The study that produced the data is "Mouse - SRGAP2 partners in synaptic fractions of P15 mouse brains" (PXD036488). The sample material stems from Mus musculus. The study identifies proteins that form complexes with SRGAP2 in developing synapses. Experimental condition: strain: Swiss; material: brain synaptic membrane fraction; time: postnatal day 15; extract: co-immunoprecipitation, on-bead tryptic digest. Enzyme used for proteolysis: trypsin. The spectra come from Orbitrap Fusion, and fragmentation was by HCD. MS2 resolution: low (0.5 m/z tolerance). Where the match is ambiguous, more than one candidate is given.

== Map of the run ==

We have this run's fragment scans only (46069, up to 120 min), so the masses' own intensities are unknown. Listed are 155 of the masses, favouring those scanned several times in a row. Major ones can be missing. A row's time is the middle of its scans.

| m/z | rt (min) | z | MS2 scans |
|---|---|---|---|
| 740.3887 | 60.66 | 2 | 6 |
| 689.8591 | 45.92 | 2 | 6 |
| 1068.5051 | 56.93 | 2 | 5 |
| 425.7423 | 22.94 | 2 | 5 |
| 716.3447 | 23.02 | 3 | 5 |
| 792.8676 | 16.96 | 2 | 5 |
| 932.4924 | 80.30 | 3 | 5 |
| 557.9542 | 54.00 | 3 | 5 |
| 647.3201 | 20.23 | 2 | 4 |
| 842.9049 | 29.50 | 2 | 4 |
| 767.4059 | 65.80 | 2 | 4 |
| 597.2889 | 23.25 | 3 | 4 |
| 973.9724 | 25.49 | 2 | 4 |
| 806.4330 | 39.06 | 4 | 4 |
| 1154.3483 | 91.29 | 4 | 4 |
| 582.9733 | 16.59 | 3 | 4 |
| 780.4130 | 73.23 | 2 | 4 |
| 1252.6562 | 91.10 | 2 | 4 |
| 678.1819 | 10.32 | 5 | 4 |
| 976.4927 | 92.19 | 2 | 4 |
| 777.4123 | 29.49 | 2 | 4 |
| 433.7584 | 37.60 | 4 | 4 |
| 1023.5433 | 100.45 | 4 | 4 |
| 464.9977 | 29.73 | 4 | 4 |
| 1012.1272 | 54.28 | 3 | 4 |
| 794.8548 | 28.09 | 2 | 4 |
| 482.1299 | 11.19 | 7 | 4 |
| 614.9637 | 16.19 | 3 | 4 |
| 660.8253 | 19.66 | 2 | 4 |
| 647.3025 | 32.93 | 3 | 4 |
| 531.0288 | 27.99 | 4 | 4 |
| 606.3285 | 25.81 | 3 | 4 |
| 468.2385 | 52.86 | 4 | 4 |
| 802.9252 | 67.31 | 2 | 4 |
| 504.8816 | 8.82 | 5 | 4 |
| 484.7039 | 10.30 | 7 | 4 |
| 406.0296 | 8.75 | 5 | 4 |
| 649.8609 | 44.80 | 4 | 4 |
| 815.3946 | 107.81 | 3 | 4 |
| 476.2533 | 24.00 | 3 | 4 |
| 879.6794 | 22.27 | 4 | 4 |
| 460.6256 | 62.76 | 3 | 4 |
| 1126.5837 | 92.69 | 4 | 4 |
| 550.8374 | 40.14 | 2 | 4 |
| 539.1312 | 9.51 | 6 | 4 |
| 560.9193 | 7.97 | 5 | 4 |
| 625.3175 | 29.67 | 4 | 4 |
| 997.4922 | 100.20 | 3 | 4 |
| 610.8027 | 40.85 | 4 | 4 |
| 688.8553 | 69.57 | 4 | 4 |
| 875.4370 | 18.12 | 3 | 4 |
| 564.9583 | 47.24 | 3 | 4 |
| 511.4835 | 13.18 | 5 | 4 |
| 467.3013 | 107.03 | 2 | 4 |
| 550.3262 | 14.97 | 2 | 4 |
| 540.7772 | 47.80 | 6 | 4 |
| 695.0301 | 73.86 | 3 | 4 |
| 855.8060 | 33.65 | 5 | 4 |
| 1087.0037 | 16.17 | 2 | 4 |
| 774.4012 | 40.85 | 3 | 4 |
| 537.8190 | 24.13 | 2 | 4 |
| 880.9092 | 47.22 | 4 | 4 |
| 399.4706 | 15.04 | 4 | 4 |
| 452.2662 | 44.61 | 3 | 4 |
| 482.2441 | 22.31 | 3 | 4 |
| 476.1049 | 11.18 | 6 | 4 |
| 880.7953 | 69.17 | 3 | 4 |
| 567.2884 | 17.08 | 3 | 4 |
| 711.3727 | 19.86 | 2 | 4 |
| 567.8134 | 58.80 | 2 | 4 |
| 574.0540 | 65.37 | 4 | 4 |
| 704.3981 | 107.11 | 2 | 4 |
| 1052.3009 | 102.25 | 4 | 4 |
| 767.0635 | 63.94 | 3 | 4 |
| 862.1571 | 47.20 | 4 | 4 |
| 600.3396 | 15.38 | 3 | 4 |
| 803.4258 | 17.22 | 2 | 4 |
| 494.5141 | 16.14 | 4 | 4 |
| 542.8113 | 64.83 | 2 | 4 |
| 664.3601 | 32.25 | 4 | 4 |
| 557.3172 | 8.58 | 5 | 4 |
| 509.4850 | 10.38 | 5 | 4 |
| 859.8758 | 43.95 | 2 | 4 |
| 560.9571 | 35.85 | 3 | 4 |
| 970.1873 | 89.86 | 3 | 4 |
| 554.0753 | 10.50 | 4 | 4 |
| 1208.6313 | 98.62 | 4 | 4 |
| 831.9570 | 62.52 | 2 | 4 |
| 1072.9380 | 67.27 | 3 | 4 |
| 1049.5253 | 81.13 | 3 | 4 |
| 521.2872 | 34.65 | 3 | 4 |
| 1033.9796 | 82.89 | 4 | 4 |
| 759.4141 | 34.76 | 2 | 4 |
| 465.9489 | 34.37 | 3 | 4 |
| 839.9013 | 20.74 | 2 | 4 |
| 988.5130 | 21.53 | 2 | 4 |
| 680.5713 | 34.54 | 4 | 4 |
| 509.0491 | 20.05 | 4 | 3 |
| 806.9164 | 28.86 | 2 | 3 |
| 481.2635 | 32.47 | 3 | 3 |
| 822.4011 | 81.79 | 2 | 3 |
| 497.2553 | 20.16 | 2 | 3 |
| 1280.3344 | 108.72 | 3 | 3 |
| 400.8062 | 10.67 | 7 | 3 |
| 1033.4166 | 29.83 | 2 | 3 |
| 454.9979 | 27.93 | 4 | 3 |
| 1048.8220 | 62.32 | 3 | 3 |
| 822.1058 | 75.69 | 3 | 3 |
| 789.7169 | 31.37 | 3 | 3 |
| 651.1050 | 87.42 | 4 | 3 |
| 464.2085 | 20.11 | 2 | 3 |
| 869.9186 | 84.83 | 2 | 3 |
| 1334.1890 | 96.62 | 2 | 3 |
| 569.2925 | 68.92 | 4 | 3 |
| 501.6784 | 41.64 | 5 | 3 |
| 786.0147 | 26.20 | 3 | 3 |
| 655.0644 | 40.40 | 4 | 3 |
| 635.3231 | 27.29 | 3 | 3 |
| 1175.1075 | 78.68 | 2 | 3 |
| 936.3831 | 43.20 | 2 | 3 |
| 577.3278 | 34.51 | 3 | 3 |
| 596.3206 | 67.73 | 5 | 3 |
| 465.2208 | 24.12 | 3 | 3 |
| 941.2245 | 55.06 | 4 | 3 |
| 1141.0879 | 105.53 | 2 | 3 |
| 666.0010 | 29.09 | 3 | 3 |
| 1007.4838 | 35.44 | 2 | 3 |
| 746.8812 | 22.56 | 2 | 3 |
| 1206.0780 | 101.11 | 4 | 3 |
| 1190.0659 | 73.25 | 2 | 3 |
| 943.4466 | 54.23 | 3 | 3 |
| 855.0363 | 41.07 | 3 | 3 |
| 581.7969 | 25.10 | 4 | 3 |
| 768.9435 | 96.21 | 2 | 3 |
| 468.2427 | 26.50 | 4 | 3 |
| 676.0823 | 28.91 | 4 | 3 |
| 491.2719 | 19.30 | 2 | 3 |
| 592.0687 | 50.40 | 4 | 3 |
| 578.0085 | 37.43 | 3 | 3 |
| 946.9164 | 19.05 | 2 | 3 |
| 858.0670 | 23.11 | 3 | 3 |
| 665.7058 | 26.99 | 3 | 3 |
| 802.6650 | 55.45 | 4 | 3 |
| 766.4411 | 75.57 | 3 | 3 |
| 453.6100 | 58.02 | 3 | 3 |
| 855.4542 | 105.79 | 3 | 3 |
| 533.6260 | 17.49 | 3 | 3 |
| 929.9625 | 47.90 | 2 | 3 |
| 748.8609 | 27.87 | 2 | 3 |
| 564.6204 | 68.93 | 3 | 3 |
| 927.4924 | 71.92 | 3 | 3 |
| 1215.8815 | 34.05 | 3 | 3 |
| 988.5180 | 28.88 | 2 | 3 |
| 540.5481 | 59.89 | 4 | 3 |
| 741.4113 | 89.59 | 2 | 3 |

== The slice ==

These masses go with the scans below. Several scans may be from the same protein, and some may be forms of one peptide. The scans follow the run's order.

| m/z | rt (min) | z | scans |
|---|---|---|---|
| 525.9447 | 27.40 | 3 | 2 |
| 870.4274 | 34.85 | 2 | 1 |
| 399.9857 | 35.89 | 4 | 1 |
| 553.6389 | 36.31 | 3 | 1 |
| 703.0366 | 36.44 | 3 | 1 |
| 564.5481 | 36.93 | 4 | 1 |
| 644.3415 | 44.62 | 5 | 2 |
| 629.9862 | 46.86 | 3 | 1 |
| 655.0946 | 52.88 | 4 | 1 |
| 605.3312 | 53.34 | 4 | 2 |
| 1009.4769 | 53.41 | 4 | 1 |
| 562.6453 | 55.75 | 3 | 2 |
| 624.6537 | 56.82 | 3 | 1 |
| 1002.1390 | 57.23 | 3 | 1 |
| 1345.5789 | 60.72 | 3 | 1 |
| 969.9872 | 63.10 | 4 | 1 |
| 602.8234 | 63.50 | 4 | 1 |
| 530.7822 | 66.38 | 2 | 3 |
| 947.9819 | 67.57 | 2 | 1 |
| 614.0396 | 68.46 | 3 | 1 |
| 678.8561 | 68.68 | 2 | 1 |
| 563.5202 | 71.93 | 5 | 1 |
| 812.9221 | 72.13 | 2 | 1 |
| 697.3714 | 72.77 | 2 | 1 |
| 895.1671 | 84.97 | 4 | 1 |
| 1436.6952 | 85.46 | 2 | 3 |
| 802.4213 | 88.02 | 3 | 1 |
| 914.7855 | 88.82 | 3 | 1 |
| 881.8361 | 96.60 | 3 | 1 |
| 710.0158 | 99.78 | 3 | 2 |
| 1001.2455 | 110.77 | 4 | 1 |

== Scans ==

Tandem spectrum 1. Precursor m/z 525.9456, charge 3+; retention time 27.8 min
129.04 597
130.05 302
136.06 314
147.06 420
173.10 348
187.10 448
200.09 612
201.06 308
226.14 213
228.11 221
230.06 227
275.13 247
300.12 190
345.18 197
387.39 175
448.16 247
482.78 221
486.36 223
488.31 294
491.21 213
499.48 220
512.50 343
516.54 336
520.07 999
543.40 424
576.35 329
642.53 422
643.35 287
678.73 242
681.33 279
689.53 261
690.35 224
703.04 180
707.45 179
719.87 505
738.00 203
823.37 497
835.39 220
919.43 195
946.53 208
Peak assignments:
- 187.10: y3(2+) +VVR
- 488.31: y4 +D
- 516.54: y9(2+)
- 681.33: y12(2+) +ELS
- 345.18: b3 +KSE
- 173.10: b3(2+)
- 230.06: b4(2+) +L
- 387.39: b7(2+) +SLD
- 520.07: precursor-18(3+)
Putative IDs:
#1 KSELSLDLDSDVVR (prob. 0.99)
Source protein: Myelin transcription factor 1-like protein (Myt1l, P97500)

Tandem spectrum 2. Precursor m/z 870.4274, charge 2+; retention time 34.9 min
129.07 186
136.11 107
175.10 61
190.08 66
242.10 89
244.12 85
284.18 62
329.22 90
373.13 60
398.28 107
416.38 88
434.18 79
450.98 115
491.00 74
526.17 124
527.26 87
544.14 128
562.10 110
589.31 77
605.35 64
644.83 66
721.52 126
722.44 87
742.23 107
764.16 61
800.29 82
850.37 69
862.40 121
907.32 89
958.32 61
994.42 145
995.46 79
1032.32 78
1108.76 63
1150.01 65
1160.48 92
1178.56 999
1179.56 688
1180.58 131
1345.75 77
Peak assignments:
- 373.13: y3 +LLK
- 721.52: y7
- 850.37: y8 +E
- 994.42: y10 +GS
- 1178.56: y12 +PS
- 434.18: b5
- 562.10: b6 +Q
- 129.07: y1-18
- 589.31: y5-18
- 1160.48: y12-18
- 644.83: y13-18(2+)
- 329.22: b4-18
- 416.38: b5-18
- 544.14: b6-18
- 242.10: b3-18 or y2-18
- 995.46: y10 isotope
- 1179.56: y12 isotope
Putative IDs:
#1 ATSSSQPSGSEGGSFLLK (prob. 0.90)
Source protein: Zinc finger protein 385B (Znf385b, Q8BXJ8)

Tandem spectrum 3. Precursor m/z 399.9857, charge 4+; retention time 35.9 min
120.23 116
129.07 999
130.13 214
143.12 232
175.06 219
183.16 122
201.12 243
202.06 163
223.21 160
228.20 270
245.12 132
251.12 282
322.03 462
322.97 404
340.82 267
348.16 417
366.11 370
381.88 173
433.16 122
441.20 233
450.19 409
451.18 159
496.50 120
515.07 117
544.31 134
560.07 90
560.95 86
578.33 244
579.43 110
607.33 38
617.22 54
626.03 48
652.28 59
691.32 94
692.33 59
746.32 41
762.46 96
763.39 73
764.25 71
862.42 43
Peak assignments:
- 175.06: y1 +R
- 322.03: y2 +F
- 450.19: y3 +Q
- 578.33: y4 +K
- 691.32: y5 +L
- 762.46: y6 +A
- 381.88: y6(2+)
- 560.07: y9(2+) +KEV
- 251.12: b2 +HL
- 366.11: b3 +D
- 607.33: b5 +LK
- 340.82: b9(3+)
- 433.16: y3-17
- 348.16: b3-18
- 451.18: y3 isotope
- 579.43: y4 isotope
Putative IDs:
#1 HLDLKEVALKQFR (prob. 0.99)
Source protein: Atlastin-2 (Atl2, Q6PA06)

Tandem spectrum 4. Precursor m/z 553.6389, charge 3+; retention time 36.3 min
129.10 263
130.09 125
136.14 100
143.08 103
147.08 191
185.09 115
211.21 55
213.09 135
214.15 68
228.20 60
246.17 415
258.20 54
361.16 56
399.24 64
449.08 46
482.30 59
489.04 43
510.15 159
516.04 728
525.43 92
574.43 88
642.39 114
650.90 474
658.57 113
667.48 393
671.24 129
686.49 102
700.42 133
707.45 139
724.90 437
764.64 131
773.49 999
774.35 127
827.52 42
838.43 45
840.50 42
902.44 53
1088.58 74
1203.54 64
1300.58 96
Peak assignments:
- 147.08: y1 +K
- 246.17: y2 +V
- 361.16: y3 +D
- 574.43: y9(2+)
- 667.48: y10(2+) +W
- 724.90: y11(2+) +D
- 516.04: y12(3+) +P
- 211.21: b2 +IP
- 707.45: b11(2+)
- 129.10: y1-18
- 228.20: y2-18
- 658.57: y10-18(2+)
- 764.64: y12-18(2+)
- 510.15: y12-18(3+)
- 773.49: y6 or y12(2+)
Putative IDs:
#1 IPDWFLNRQKDVK (prob. 0.99)
Source protein: Small ribosomal subunit protein uS13 (Rps18, P62270)

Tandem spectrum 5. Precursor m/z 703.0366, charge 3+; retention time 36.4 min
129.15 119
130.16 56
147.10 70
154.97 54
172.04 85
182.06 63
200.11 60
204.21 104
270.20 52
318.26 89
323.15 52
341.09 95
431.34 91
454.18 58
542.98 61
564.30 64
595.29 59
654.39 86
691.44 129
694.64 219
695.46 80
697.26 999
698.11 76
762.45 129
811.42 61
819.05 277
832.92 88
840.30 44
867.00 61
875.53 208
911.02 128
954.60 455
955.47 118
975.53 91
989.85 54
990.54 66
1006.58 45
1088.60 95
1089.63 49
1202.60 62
Peak assignments:
- 147.10: y1 +K
- 564.30: y5
- 840.30: y7 +FE
- 542.98: y9(2+) +PF
- 762.45: y13(2+)
- 819.05: y14(2+) +I
- 875.53: y15(2+) +L
- 911.02: y16(2+) +A
- 954.60: y17(2+) +S
- 989.85: y18(2+) +A
- 200.11: b2 +QA
- 129.15: y1-18
- 182.06: b2-18
- 270.20: b3-17
- 341.09: b4-17
- 454.18: b5-17
- 1006.58: b10-17
- 172.04: a2
- 654.39: b18(3+) or y18-18(3+)
- 697.26: precursor-18(3+)
Putative IDs:
#1 QASALIDRPAPFFERSSSK (prob. 0.99)
Source protein: Band 4.1-like protein 1 (Epb41l1, Q9Z2H5)

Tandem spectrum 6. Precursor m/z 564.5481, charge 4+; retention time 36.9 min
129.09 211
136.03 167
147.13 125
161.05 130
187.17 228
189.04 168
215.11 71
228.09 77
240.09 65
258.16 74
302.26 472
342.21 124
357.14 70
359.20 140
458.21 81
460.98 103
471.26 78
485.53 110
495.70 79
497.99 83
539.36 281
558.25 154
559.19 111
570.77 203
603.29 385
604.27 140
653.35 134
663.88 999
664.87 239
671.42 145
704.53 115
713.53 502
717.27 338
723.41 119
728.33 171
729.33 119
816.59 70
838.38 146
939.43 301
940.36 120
Peak assignments:
- 359.20: y3 +ALR
- 603.29: y5 +PM(+15.99)
- 302.26: y5(2+)
- 717.27: y6 +N
- 558.25: y10(2+)
- 258.16: b2 +KE
- 357.14: b10(3+)
- 570.77: b11(2+) +A
- 663.88: b13(2+) +AD
- 713.53: b14(2+) +V
- 342.21: y3-17
- 240.09: b2-18
- 704.53: b14-18(2+)
- 604.27: y5 isotope
Putative IDs:
#1 KEAGTKEEPVAADVINPM(+15.99)ALR (prob. 0.90)
Source protein: U4/U6.U5 tri-snRNP-associated protein 1 (Sart1, Q9Z315)

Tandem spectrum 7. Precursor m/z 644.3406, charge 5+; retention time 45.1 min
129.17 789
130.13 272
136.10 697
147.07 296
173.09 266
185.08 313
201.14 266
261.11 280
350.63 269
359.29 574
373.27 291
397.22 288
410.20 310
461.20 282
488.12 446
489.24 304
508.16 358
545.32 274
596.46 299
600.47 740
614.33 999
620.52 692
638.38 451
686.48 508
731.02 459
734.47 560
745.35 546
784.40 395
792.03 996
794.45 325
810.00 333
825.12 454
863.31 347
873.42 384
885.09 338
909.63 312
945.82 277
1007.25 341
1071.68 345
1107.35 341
Peak assignments:
- 147.07: y1 +K
- 784.40: y7
- 620.52: y11(2+)
- 734.47: y13(2+) +DL
- 792.03: y14(2+) +D
- 885.09: y16(2+) +SV
- 1007.25: y18(2+) +DE
- 1071.68: y19(2+) +E
- 1107.35: y20(2+) +A
- 825.12: y22(3+) +PY
- 745.35: b6
- 373.27: b6(2+)
- 201.14: y2-17
- 614.33: b5-18
- 129.17: b2(2+) or y1-18
- 136.10: immonium Y
Putative IDs:
#1 KKPDYLPYAEDESVDDLAQQKPRSILAK (prob. 0.90)
Source protein: U4/U6.U5 tri-snRNP-associated protein 1 (Sart1, Q9Z315)

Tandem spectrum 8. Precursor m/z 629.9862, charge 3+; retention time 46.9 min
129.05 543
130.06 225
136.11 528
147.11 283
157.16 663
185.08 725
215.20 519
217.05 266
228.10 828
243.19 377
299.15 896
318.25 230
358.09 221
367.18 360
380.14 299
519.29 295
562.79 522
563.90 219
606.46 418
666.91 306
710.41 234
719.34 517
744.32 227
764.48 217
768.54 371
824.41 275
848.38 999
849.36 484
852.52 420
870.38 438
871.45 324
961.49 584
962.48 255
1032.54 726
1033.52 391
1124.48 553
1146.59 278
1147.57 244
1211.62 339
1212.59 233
Peak assignments:
- 147.11: y1 +K
- 1124.48: y9
- 562.79: y9(2+)
- 1211.62: y10 +S
- 606.46: y10(2+)
- 744.32: y12(2+) +YL
- 852.52: y14(2+) +SE
- 185.08: b2 +LA
- 764.48: b7
- 129.05: y1-18
- 157.16: a2
- 136.11: immonium Y
- 1212.59: y10 isotope
Putative IDs:
#1 LASEYLSPEEM(+15.99)VTFKK (prob. 0.90)
Source protein: U4/U6.U5 tri-snRNP-associated protein 1 (Sart1, Q9Z315)

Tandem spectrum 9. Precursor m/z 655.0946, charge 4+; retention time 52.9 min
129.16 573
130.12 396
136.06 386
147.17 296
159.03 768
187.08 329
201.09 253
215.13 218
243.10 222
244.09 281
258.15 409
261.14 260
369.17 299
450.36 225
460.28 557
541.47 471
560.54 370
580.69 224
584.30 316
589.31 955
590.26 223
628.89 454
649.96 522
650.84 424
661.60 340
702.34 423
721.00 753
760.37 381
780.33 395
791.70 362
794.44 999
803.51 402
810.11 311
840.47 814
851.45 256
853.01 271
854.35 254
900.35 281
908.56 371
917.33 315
Peak assignments:
- 147.17: y1 +K
- 261.14: y2 +N
- 460.28: y4 +AQ
- 589.31: y5 +E
- 702.34: y6 +L
- 803.51: y7 +T
- 917.33: y8 +N
- 628.89: b11(2+)
- 721.00: b13(2+) +IA
- 794.44: b14(2+) +F
- 129.16: y1-18
- 243.10: y2-18
- 244.09: y2-17
- 900.35: y8-17
- 590.26: y5 isotope
Putative IDs:
#1 KAQEEEAKVNEIAFINTLEAQNK (prob. 0.90)
Source protein: S phase cyclin A-associated protein in the ER (Scaper, F8VQ70)

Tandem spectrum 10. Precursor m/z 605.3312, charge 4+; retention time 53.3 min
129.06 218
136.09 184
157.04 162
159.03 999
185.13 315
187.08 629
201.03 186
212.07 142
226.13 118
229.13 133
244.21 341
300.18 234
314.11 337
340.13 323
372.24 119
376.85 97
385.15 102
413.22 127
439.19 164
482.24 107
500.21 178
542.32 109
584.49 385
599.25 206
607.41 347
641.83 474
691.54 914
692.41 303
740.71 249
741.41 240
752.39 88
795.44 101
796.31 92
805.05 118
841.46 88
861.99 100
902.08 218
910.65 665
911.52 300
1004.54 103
Peak assignments:
- 244.21: y2 +PK
- 372.24: y3 +K
- 542.32: y5 +GI
- 841.46: y8 +NGK
- 1004.54: y9 +Y
- 584.49: y10(2+) +Y
- 641.83: y11(2+) +D
- 691.54: y12(2+) +V
- 740.71: y13(2+) +V
- 805.05: y14(2+) +Q
- 861.99: y15(2+) +N
- 910.65: y16(2+) +P
- 607.41: y16(3+)
- 187.08: b2 +SV
- 300.18: b3 +L
- 500.21: b5 +AE
- 599.25: b6 +V
- 129.06: y1-18
- 226.13: y2-18
- 482.24: b5-18
- 159.03: a2
- 136.09: immonium Y
Putative IDs:
#1 SVLAEVPNQVVDYYNGKGIKPK (prob. 0.99)
Source protein: Copine-4 (Cpne4, Q8BLR2)

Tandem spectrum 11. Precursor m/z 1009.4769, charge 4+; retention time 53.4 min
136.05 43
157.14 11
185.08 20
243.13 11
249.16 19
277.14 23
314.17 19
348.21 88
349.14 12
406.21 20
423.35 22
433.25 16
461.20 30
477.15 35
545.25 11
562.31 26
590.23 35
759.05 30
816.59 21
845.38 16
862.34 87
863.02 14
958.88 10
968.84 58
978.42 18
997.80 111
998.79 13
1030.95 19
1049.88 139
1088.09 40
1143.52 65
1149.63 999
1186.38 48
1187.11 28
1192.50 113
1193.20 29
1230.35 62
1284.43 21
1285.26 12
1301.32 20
Peak assignments:
- 423.35: y7(2+)
- 759.05: y13(2+)
- 997.80: y27(3+)
- 1049.88: y29(3+) +GV
- 1088.09: y30(3+) +D
- 1149.63: y32(3+) +PS
- 1192.50: y33(3+) +E
- 1284.43: y35(3+) +YL
- 185.08: b2 +AL
- 348.21: b3 +Y
- 461.20: b4 +L
- 590.23: b5 +E
- 562.31: a5
- 136.05: immonium Y
Putative IDs:
#1 ALYLEPSDGVSPTQETGEAQSQDDERSALDVASEQRR (prob. 0.90)
Source protein: Myotubularin-related protein 5 (Sbf1, Q6ZPE2)

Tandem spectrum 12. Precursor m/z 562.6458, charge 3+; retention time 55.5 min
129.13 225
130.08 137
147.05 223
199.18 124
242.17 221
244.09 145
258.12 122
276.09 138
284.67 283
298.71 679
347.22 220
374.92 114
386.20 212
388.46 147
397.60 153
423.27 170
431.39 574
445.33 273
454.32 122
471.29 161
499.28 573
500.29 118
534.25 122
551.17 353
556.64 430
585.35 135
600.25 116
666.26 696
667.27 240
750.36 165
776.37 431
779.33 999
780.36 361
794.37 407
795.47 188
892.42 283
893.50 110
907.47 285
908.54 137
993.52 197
Peak assignments:
- 147.05: y1 +K
- 276.09: y2 +E
- 423.27: y3 +F
- 551.17: y4 +Q
- 666.26: y5 +D
- 779.33: y6 +L
- 892.42: y7 +L
- 993.52: y8 +T
- 386.20: b4
- 499.28: b5 +L
- 298.71: b6(2+) +P
- 347.22: b7(2+) +P
- 794.37: b8 +T
- 397.60: b8(2+)
- 907.47: b9 +L
- 454.32: b9(2+)
- 258.12: y2-18
- 534.25: y4-17
- 585.35: y10-18(2+)
- 776.37: b8-18
- 445.33: b9-18(2+)
- 471.29: a5
- 129.13: b2 or y1-18
- 556.64: precursor-18(3+)
- 500.29: b5 isotope
- 667.27: y5 isotope
- 780.36: y6 isotope
- 795.47: b8 isotope
- 893.50: y7 isotope
- 908.54: b9 isotope
Putative IDs:
#1 GATRLPPTLLDQFEK (prob. 0.99)
Source protein: Disks large-associated protein 3 (Dlgap3, Q6PFD5)

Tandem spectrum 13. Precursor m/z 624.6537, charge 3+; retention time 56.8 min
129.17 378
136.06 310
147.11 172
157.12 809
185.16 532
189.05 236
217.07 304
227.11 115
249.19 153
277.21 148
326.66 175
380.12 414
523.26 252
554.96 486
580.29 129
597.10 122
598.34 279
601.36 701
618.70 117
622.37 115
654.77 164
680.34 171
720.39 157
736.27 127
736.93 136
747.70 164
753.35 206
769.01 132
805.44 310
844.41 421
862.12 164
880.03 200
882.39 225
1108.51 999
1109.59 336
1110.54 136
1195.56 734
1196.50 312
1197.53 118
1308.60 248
Relative to scan 8, the neutral mass is about 16.00 Da lighter. Recurring here: scan 8's b2 and y1. Moved by the same mass, divided by the ion's charge: that scan's y9 to 1108.51, y9(2+) to 554.96, y10 to 1195.56, y10(2+) to 598.34, y14(2+) to 844.41.
Peak assignments:
- 147.11: y1 +K
- 523.26: y4 +TFK
- 622.37: y5 +V
- 753.35: y6 +M
- 882.39: y7 +E
- 1108.51: y9 +PE
- 554.96: y9(2+)
- 1195.56: y10 +S
- 598.34: y10(2+)
- 1308.60: y11 +L
- 654.77: y11(2+)
- 844.41: y14(2+) +SEY
- 880.03: y15(2+) +A
- 185.16: b2 +LA
- 157.12: a2
- 618.70: precursor-18(3+)
- 136.06: immonium Y
- 1109.59: y9 isotope
- 1196.50: y10 isotope
Putative IDs:
#1 LASEYLSPEEMVTFKK (prob. 0.99)
Source protein: U4/U6.U5 tri-snRNP-associated protein 1 (Sart1, Q9Z315)

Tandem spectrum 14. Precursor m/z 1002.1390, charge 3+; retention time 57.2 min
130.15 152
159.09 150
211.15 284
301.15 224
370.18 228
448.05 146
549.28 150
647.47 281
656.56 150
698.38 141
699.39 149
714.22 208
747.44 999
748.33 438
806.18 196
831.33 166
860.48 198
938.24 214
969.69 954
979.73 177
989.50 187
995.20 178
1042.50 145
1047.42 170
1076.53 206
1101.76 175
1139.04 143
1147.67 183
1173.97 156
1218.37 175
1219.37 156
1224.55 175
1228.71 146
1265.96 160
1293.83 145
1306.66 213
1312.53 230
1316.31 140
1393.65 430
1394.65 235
Peak assignments:
- 549.28: y5
- 747.44: y7 +PT
- 860.48: y8 +L
- 989.50: y9 +E
- 1076.53: y10 +S
- 1306.66: y12 +DD
- 1393.65: y13 +S
- 370.18: b3 +VNR
- 1312.53: b11
- 806.18: b14(2+) +ISV
- 1228.71: b22(2+)
- 130.15: y1-17
- 1139.04: y21-18(2+)
- 159.09: immonium W
- 748.33: y7 isotope
- 1394.65: y13 isotope
Putative IDs:
#1 VNRPGWNEEDDISVSDDSELPTSTTLK (prob. 0.90)
Source protein: Myotubularin-related protein 13 (Sbf2, E9PXF8)

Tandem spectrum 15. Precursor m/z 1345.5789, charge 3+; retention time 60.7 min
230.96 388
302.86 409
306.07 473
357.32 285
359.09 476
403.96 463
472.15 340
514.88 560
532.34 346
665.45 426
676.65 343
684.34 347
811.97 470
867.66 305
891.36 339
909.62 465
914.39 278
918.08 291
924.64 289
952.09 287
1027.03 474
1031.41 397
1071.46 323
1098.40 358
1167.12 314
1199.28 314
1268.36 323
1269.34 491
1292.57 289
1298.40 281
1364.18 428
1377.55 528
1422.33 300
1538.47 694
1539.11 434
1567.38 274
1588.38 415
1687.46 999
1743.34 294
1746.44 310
Peak assignments: nothing assigned
Putative IDs: not identified

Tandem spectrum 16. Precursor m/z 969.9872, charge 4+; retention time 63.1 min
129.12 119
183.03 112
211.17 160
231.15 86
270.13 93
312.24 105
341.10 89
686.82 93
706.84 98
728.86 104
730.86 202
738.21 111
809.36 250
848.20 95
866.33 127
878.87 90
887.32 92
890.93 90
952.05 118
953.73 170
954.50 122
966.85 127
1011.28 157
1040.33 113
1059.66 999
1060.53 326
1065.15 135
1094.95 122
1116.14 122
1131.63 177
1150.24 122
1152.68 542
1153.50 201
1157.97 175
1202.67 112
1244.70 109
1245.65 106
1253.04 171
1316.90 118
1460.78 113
Peak assignments:
- 1460.78: y15
- 953.73: y20(2+)
- 1011.28: y21(2+) +D
- 1059.66: y22(2+) +P
- 706.84: y22(3+)
- 1094.95: y23(2+) +A
- 1152.68: y24(2+) +D
- 1253.04: y26(2+) +TV
- 1131.63: b10
- 1244.70: b11 +I
- 738.21: b13(2+) +ET
- 1157.97: b34(3+)
- 129.12: y1-18
- 231.15: y2-17
- 211.17: b2-17
- 887.32: b8-17
- 1245.65: b11 isotope
Putative IDs:
#1 KVFIEETGNLIETVDAPDSSATVPESDRATAAVGTGTK (prob. 0.90)
Source protein: RNA polymerase II-associated protein 3 (Rpap3, Q9D706)

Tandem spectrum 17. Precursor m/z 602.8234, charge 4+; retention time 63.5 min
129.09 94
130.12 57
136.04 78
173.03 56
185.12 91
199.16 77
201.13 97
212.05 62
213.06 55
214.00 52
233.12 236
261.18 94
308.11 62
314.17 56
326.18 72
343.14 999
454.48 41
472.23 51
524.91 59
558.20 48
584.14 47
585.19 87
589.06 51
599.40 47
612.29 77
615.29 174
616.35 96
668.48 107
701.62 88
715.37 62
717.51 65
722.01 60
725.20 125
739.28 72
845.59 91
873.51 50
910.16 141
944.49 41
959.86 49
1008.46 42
Peak assignments:
- 615.29: y5
- 668.48: y11(2+)
- 725.20: y12(2+) +I
- 845.59: y14(2+) +LQ
- 910.16: y15(2+) +E
- 959.86: y16(2+) +V
- 261.18: b2 +FL
- 701.62: b12(2+)
- 129.09: y1-18
- 233.12: a2
- 136.04: immonium Y
Putative IDs:
#1 FLETVELQISLKNYDPQKDK (prob. 0.90)
Source protein: Large ribosomal subunit protein uL1 (Rpl10a, P53026)

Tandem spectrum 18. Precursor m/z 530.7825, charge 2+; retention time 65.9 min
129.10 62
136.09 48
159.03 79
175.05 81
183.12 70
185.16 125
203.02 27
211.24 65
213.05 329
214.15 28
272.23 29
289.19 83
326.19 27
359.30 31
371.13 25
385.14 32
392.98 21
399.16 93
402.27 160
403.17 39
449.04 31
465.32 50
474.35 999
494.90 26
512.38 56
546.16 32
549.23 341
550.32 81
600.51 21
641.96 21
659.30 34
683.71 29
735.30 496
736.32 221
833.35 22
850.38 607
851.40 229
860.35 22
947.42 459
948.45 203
Peak assignments:
- 175.05: y1 +R
- 289.19: y2 +N
- 402.27: y3 +L
- 549.23: y4 +F
- 735.30: y5 +W
- 850.38: y6 +D
- 947.42: y7 +P
- 474.35: y7(2+)
- 211.24: b2 +IP
- 326.19: b3 +D
- 512.38: b4 +W
- 659.30: b5 +F
- 272.23: y2-17
- 385.14: y3-17
- 833.35: y6-17
- 183.12: a2
- 159.03: immonium W
- 403.17: y3 isotope
- 550.32: y4 isotope
- 736.32: y5 isotope
- 851.40: y6 isotope
- 948.45: y7 isotope
Putative IDs:
#1 IPDWFLNR (prob. 0.99)
Source protein: Small ribosomal subunit protein uS13 (Rps18, P62270)

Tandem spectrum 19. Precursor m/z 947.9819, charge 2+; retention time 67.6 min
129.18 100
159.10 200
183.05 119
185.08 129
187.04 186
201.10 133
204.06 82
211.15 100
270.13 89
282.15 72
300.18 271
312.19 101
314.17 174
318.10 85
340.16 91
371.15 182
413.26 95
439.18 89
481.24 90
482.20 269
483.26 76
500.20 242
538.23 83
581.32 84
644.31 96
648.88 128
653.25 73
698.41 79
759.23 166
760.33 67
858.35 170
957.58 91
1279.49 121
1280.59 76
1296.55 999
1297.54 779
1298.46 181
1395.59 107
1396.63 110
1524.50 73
Compared with scan 10, the neutral mass is about 523.35 Da lighter. Shared peaks include scan 10's b2, b3 and b5. Shifted by that mass, divided by the ion's charge: scan 10's y8 to 318.10 (y3 here), y9 to 481.24 (y4 here), y16(2+) to 648.88 (y11(2+) here).
Peak assignments:
- 204.06: y2 +GK
- 318.10: y3 +N
- 481.24: y4 +Y
- 644.31: y5 +Y
- 759.23: y6 +D
- 858.35: y7 +V
- 957.58: y8 +V
- 1296.55: y11 +PNQ
- 648.88: y11(2+)
- 1395.59: y12 +V
- 698.41: y12(2+)
- 1524.50: y13 +E
- 187.04: b2 +SV
- 300.18: b3 +L
- 371.15: b4 +A
- 500.20: b5 +E
- 1279.49: y11-17
- 282.15: b3-18
- 482.20: b5-18
- 581.32: b6-18
- 1396.63: b13-18
- 159.10: a2
- 483.26: b5-18 isotope
- 760.33: y6 isotope
- 1280.59: y11-17 isotope
- 1297.54: y11 isotope
Putative IDs:
#1 SVLAEVPNQVVDYYNGK (prob. 0.99)
Source protein: Copine-4 (Cpne4, Q8BLR2)

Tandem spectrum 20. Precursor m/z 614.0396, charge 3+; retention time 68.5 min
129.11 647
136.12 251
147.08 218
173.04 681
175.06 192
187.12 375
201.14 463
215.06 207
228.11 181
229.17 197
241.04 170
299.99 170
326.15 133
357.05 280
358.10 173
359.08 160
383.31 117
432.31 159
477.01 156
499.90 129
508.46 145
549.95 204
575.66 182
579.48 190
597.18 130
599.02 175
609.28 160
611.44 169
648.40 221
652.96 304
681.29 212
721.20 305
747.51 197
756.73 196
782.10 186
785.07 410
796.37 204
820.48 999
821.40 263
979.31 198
Peak assignments:
- 147.08: y1 +K
- 508.46: y9(2+)
- 721.20: y13(2+)
- 756.73: y14(2+) +A
- 785.07: y15(2+) +G
- 820.48: y16(2+) +A
- 201.14: b2 +SL
- 129.11: y1-18
- 747.51: y14-18(2+)
- 173.04: a2
Putative IDs:
#1 SLAGAAQILLKGAERLTK (prob. 0.90)
Source protein: Mediator of RNA polymerase II transcription subunit 17 (Med17, Q8VCD5)

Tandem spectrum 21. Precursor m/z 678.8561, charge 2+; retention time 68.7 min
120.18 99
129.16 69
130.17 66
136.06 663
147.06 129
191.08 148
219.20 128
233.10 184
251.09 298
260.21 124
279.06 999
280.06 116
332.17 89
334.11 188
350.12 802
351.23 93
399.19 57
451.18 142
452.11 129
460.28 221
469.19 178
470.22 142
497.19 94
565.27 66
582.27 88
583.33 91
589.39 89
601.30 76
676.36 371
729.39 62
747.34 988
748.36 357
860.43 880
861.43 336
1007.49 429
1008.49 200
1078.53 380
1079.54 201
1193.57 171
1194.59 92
Peak assignments:
- 147.06: y1 +K
- 260.21: y2 +I
- 460.28: y4 +SL
- 589.39: y5 +E
- 676.36: y6 +S
- 747.34: y7 +A
- 860.43: y8 +L
- 1007.49: y9 +F
- 1078.53: y10 +A
- 1193.57: y11 +D
- 279.06: b2 +YD
- 350.12: b3 +A
- 497.19: b4 +F
- 129.16: y1-18
- 729.39: y7-18
- 332.17: b3-18
- 251.09: a2
- 469.19: a4
- 582.27: a5
- 120.18: immonium F
- 351.23: b3 isotope
- 748.36: y7 isotope
- 861.43: y8 isotope
- 1008.49: y9 isotope
- 1079.54: y10 isotope
- 1194.59: y11 isotope
Putative IDs:
#1 YDAFLASESLIK (prob. 0.99)
Source protein: Large ribosomal subunit protein uL1 (Rpl10a, P53026)

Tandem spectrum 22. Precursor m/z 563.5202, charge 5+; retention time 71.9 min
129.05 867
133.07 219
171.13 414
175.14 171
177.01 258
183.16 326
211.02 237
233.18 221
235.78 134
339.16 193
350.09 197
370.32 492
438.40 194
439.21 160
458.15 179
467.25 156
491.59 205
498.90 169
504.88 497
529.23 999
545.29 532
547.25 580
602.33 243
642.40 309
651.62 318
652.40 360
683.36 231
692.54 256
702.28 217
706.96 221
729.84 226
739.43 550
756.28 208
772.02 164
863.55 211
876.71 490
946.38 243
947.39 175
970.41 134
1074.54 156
Peak assignments:
- 175.14: y1 +R
- 458.15: y4 +ALV
- 529.23: y5 +A
- 642.40: y6 +L
- 739.43: y7 +P
- 370.32: y7(2+)
- 651.62: y12(2+)
- 702.28: b6
- 946.38: b8 +LM
- 1074.54: b9 +K
- 706.96: b12(2+) +PLK
- 863.55: b15(2+) +VVD
- 545.29: a5 or y10(2+)
- 602.33: y11(2+) or b16-18(3+)
- 692.54: y13-18(2+) or b18(3+)
- 947.39: b8 isotope
Putative IDs:
#1 SSRLEELMKPLKVVDPDHPLAALVR (prob. 0.99)
Source protein: Splicing factor, suppressor of white-apricot homolog (Sfswap, Q3USH5)

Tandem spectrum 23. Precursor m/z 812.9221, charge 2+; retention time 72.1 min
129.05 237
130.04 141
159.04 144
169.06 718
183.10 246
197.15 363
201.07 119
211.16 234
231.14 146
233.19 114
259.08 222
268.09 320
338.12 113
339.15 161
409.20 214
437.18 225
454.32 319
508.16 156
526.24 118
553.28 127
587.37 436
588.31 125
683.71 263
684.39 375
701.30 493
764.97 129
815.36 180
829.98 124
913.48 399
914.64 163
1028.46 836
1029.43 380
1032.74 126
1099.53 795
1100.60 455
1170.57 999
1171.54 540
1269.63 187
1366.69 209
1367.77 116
Peak assignments:
- 587.37: y5
- 701.30: y6 +N
- 913.48: y8 +VI
- 1028.46: y9 +D
- 1099.53: y10 +A
- 1170.57: y11 +A
- 1269.63: y12 +V
- 1366.69: y13 +P
- 683.71: y13(2+)
- 259.08: b2 +EE
- 526.24: b5 +PVA
- 338.12: b3-18
- 437.18: b4-18
- 508.16: b5-18
- 231.14: a2
- 588.31: y5 isotope
- 914.64: y8 isotope
- 1029.43: y9 isotope
- 1100.60: y10 isotope
- 1171.54: y11 isotope
- 1367.77: y13 isotope
Putative IDs:
#1 EEPVAADVINPMALR (prob. 0.99)
Source protein: U4/U6.U5 tri-snRNP-associated protein 1 (Sart1, Q9Z315)

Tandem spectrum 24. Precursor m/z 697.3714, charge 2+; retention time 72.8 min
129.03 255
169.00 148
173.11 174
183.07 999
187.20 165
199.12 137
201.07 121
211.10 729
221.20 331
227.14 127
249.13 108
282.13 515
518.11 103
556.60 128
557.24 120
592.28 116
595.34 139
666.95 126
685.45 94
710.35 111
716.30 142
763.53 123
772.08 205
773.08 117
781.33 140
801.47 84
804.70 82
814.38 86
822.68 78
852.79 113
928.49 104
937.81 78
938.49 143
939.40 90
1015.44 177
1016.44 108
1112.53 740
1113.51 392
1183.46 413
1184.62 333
Peak assignments:
- 595.34: y5
- 710.35: y6 +D
- 781.33: y7 +A
- 928.49: y8 +F
- 1015.44: y9 +S
- 1112.53: y10 +P
- 557.24: y10(2+)
- 1183.46: y11 +A
- 592.28: y11(2+)
- 211.10: b2 +PI
- 282.13: b3 +A
- 129.03: y1-18
- 183.07: a2
- 1016.44: y9 isotope
- 1113.51: y10 isotope
- 1184.62: y11 isotope
Putative IDs:
#1 PIAPSFADTFLSK (prob. 0.99)

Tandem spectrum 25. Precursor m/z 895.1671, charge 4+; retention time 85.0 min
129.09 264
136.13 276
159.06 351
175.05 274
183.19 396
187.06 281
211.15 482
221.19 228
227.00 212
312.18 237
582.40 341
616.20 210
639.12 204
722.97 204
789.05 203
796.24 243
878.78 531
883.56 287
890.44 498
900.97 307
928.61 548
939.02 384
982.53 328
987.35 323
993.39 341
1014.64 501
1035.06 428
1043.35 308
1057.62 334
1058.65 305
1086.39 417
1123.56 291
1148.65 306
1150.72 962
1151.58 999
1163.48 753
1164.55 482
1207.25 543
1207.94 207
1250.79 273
Peak assignments:
- 1163.48: y9
- 582.40: y9(2+)
- 639.12: y10(2+) +L
- 982.53: y16(2+)
- 1250.79: y20(2+)
- 616.20: b10(2+)
- 928.61: b15(2+)
- 993.39: b16(2+) +E
- 1057.62: b17(2+) +E
- 1086.39: b18(2+) +G
- 1150.72: b19(2+) +E
- 1207.25: b20(2+) +L
- 129.09: a1 or y1-18
- 796.24: y13(2+) or b7-18
- 890.44: precursor-18(4+)
- 136.13: immonium Y
- 159.06: immonium W
- 1164.55: y9 isotope
Putative IDs:
#1 RDLIDNSFNRYAFNEEEGELPEWFAQEEK isolated at M+2 (prob. 0.90)
Source protein: pre-rRNA 2'-O-ribose RNA methyltransferase FTSJ3 (Ftsj3, Q9DBE9)

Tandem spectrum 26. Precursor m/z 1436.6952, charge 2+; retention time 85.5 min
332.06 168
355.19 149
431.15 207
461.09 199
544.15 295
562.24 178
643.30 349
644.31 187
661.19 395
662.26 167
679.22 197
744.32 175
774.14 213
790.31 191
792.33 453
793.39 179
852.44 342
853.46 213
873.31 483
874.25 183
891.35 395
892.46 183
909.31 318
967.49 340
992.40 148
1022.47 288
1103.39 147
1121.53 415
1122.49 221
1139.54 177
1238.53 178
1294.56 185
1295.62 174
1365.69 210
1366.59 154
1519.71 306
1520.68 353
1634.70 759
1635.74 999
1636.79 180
Peak assignments:
- 967.49: y9
- 1294.56: y12 +PTE
- 1365.69: y13 +A
- 1634.70: y16 +PGD
- 679.22: b6
- 909.31: b8 +MV
- 1139.54: b10 +TE
- 1238.53: b11 +V
- 1520.68: y15-17
- 332.06: b3-18
- 431.15: b4-18
- 661.19: b6-18
- 792.33: b7-18
- 891.35: b8-18
- 992.40: b9-18
- 1121.53: b10-18
- 662.26: b6-18 isotope
- 793.39: b7-18 isotope
- 892.46: b8-18 isotope
- 1122.49: b10-18 isotope
- 1295.62: y12 isotope
- 1366.59: y13 isotope
Putative IDs:
#1 TFTVTEMVTEVPGDAPTEPEKPEASIP (prob. 0.90)
Source protein: Immunoglobulin G-binding protein G (spg, P06654, Streptococcus sp.), a common contaminant

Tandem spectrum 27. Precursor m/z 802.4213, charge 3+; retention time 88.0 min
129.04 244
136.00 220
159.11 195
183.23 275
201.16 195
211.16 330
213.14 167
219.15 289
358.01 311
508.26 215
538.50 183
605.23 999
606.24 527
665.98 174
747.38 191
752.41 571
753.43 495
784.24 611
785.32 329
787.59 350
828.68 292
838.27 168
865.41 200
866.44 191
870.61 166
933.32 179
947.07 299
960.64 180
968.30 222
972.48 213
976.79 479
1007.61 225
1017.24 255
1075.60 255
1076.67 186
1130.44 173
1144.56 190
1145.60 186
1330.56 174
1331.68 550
Peak assignments:
- 508.26: y4
- 605.23: y5 +P
- 752.41: y6 +F
- 865.41: y7 +L
- 1075.60: y9 +PL
- 538.50: y9(2+)
- 968.30: y16(2+)
- 358.01: b3 +NDQ
- 1144.56: b9
- 1330.56: b11 +EG
- 665.98: b11(2+)
- 1130.44: b19(2+)
- 129.04: y1-18
- 136.00: immonium Y
- 606.24: y5 isotope
- 1076.67: y9 isotope
Putative IDs:
#1 NDQLLREFQEGPLLFPPTYK (prob. 0.90)
Source protein: Inositol polyphosphate 5-phosphatase K (Inpp5k, Q8C5L6)

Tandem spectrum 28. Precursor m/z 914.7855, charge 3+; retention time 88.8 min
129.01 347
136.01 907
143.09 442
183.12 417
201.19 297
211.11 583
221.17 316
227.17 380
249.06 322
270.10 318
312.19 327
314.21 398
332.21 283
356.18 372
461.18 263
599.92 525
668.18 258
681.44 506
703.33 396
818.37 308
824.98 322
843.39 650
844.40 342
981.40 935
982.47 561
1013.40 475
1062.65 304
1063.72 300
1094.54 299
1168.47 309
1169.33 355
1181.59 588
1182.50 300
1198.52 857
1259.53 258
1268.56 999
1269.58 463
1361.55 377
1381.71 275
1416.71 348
Peak assignments:
- 332.21: y3 +GKK
- 461.18: y4 +E
- 703.33: y6 +EI
- 818.37: y7 +D
- 981.40: y8 +Y
- 1094.54: y9 +I
- 1181.59: y10 +S
- 1268.56: y11 +S
- 1381.71: y12 +L
- 843.39: b8
- 1198.52: b11 +PEE
- 599.92: b11(2+)
- 1361.55: b12 +Y
- 681.44: b12(2+)
- 824.98: b15(2+) +LSS
- 129.01: y1-18
- 314.21: y3-18
- 143.09: a2
- 136.01: immonium Y
- 844.40: b8 isotope
- 982.47: y8 isotope
- 1182.50: y10 isotope
- 1269.58: y11 isotope
Putative IDs:
#1 GINDSKDLPEEYLSSIYDEIEGKK (prob. 0.90)
Source protein: Brefeldin A-inhibited guanine nucleotide-exchange protein 2 (Arfgef2, A2A5R2)

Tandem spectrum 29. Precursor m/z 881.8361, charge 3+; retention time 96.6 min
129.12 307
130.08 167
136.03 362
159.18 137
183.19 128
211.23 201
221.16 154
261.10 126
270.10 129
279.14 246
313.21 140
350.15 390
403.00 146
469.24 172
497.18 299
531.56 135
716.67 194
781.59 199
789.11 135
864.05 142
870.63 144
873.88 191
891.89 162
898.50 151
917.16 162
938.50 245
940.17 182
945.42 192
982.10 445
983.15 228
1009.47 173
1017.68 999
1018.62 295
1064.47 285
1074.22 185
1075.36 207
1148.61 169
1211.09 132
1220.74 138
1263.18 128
Against scan 21, the neutral mass is about 1286.79 Da heavier. The peaks in common include scan 21's b2, b3 and b4.
Peak assignments:
- 1064.47: y10
- 873.88: y16(2+)
- 938.50: y17(2+) +E
- 982.10: y18(2+) +S
- 1017.68: y19(2+) +A
- 1074.22: y20(2+) +L
- 716.67: y20(3+)
- 279.14: b2 +YD
- 350.15: b3 +A
- 497.18: b4 +F
- 917.16: b16(2+)
- 129.12: y1-18
- 781.59: b14-18(2+)
- 469.24: a4
- 261.10: y2 or b2-18
- 136.03: immonium Y
Putative IDs:
#1 YDAFLASESLIKQIPRILGPGLNK (prob. 0.90)
Source protein: Large ribosomal subunit protein uL1 (Rpl10a, P53026)

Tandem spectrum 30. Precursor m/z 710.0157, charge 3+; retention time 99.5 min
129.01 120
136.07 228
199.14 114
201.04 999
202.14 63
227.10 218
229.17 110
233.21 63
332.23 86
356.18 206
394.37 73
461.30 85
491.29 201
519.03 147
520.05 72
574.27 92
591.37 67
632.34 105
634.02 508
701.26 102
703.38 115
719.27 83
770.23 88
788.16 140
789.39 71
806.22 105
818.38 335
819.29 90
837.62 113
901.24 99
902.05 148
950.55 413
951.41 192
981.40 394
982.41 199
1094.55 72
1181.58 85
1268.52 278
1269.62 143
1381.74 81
Against scan 28, this peptide measures about 614.31 Da lighter. The peaks in common include that scan's y4, y6, y7, y8, y9, y10, y11 and y12. Moved by the same mass: that scan's b8 to 229.17 (b2 here).
Peak assignments:
- 332.23: y3 +GKK
- 461.30: y4 +E
- 703.38: y6 +EI
- 818.38: y7 +D
- 981.40: y8 +Y
- 491.29: y8(2+)
- 1094.55: y9 +I
- 1181.58: y10 +S
- 591.37: y10(2+)
- 1268.52: y11 +S
- 1381.74: y12 +L
- 837.62: y14(2+) +EY
- 902.05: y15(2+) +E
- 950.55: y16(2+) +P
- 634.02: y16(3+)
- 229.17: b2 +DL
- 201.04: a2
- 719.27: a6
- 574.27: y5 or b10(2+)
- 136.07: immonium Y
- 819.29: y7 isotope
- 982.41: y8 isotope
- 1269.62: y11 isotope
Putative IDs:
#1 DLPEEYLSSIYDEIEGKK (prob. 0.99)
Source protein: Brefeldin A-inhibited guanine nucleotide-exchange protein 2 (Arfgef2, A2A5R2)

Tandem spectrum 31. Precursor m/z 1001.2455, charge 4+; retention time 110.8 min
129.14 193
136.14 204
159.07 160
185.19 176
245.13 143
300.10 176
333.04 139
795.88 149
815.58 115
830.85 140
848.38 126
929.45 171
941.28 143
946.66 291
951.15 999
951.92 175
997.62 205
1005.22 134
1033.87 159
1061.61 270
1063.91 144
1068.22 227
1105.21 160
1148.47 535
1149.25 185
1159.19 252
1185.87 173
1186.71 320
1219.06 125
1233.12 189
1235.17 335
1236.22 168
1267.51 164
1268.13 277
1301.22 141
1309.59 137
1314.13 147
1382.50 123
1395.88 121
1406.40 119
Peak assignments:
- 333.04: y2 +WK
- 1159.19: y10
- 997.62: y17(2+)
- 1148.47: y29(3+)
- 1185.87: y30(3+) +L
- 1235.17: y31(3+) +F
- 1105.21: b9
- 1005.22: b17(2+)
Putative IDs:
#1 SDPFLEIFRMNDDATQQLVHRTEVVMNNLSPAWK (prob. 0.90)
Source protein: Copine-4 (Cpne4, Q8BLR2)

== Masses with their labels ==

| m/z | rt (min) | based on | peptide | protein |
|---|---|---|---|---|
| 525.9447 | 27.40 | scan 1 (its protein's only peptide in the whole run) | KSELSLDLDSDVVR | Myt1l (rests on one peptide) |
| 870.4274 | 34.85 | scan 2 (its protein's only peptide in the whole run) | ATSSSQPSGSEGGSFLLK | Znf385b (rests on one peptide) |
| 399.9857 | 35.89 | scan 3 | HLDLKEVALKQFR | Atl2 |
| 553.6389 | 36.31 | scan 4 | IPDWFLNRQKDVK | Rps18 |
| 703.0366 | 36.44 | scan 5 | QASALIDRPAPFFERSSSK | Epb41l1 |
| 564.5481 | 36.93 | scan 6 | KEAGTKEEPVAADVINPM(+15.99)ALR | Sart1 |
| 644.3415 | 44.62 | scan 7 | KKPDYLPYAEDESVDDLAQQKPRSILAK | Sart1 |
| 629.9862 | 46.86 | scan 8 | LASEYLSPEEM(+15.99)VTFKK | Sart1 |
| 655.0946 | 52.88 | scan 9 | KAQEEEAKVNEIAFINTLEAQNK | Scaper |
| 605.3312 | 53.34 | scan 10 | SVLAEVPNQVVDYYNGKGIKPK | Cpne4 |
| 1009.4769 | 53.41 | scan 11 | ALYLEPSDGVSPTQETGEAQSQDDERSALDVASEQRR | Sbf1 |
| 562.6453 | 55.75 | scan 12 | GATRLPPTLLDQFEK | Dlgap3 |
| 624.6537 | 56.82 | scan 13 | LASEYLSPEEMVTFKK | Sart1 |
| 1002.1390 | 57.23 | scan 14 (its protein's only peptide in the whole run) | VNRPGWNEEDDISVSDDSELPTSTTLK | Sbf2 (rests on one peptide) |
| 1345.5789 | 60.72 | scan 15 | not assigned | - |
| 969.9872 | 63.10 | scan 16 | KVFIEETGNLIETVDAPDSSATVPESDRATAAVGTGTK | Rpap3 |
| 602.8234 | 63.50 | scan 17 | FLETVELQISLKNYDPQKDK | Rpl10a |
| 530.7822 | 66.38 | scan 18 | IPDWFLNR | Rps18 |
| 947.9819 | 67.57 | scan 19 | SVLAEVPNQVVDYYNGK | Cpne4 |
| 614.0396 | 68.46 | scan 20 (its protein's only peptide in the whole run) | SLAGAAQILLKGAERLTK | Med17 (rests on one peptide) |
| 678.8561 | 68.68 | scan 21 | YDAFLASESLIK | Rpl10a |
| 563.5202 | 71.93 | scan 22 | SSRLEELMKPLKVVDPDHPLAALVR | Sfswap |
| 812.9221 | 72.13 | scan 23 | EEPVAADVINPMALR | Sart1 |
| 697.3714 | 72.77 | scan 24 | PIAPSFADTFLSK | - |
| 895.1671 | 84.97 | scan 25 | RDLIDNSFNRYAFNEEEGELPEWFAQEEK isolated at M+2 | Ftsj3 |
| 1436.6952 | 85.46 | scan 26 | TFTVTEMVTEVPGDAPTEPEKPEASIP | spg of Streptococcus sp., a contaminant |
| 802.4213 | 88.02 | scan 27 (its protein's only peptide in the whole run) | NDQLLREFQEGPLLFPPTYK | Inpp5k (rests on one peptide) |
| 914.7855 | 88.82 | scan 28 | GINDSKDLPEEYLSSIYDEIEGKK | Arfgef2 |
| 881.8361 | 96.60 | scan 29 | YDAFLASESLIKQIPRILGPGLNK | Rpl10a |
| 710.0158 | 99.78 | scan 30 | DLPEEYLSSIYDEIEGKK | Arfgef2 |
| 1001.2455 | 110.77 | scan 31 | SDPFLEIFRMNDDATQQLVHRTEVVMNNLSPAWK | Cpne4 |

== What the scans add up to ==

- Scans 4 and 18: 2 peptides of Small ribosomal subunit protein uS13 (Rps18, P62270). These scans cover residues 79-91 of its 152 residues.
- Scans 6, 7, 8, 13 and 23: 4 peptides of U4/U6.U5 tri-snRNP-associated protein 1 (Sart1, Q9Z315). These scans cover residues 142-162, 309-336 and 386-401 of its 806 residues.
- Scans 10, 19 and 31: 3 peptides of Copine-4 (Cpne4, Q8BLR2). These scans cover residues 175-208 and 522-543 of its 557 residues.
- Scans 17, 21 and 29: 3 peptides of Large ribosomal subunit protein uL1 (Rpl10a, P53026). These scans cover residues 28-47 and 107-130 of its 217 residues.
- Scans 28 and 30: 2 peptides of Brefeldin A-inhibited guanine nucleotide-exchange protein 2 (Arfgef2, A2A5R2). These scans cover residues 810-833 of its 1792 residues.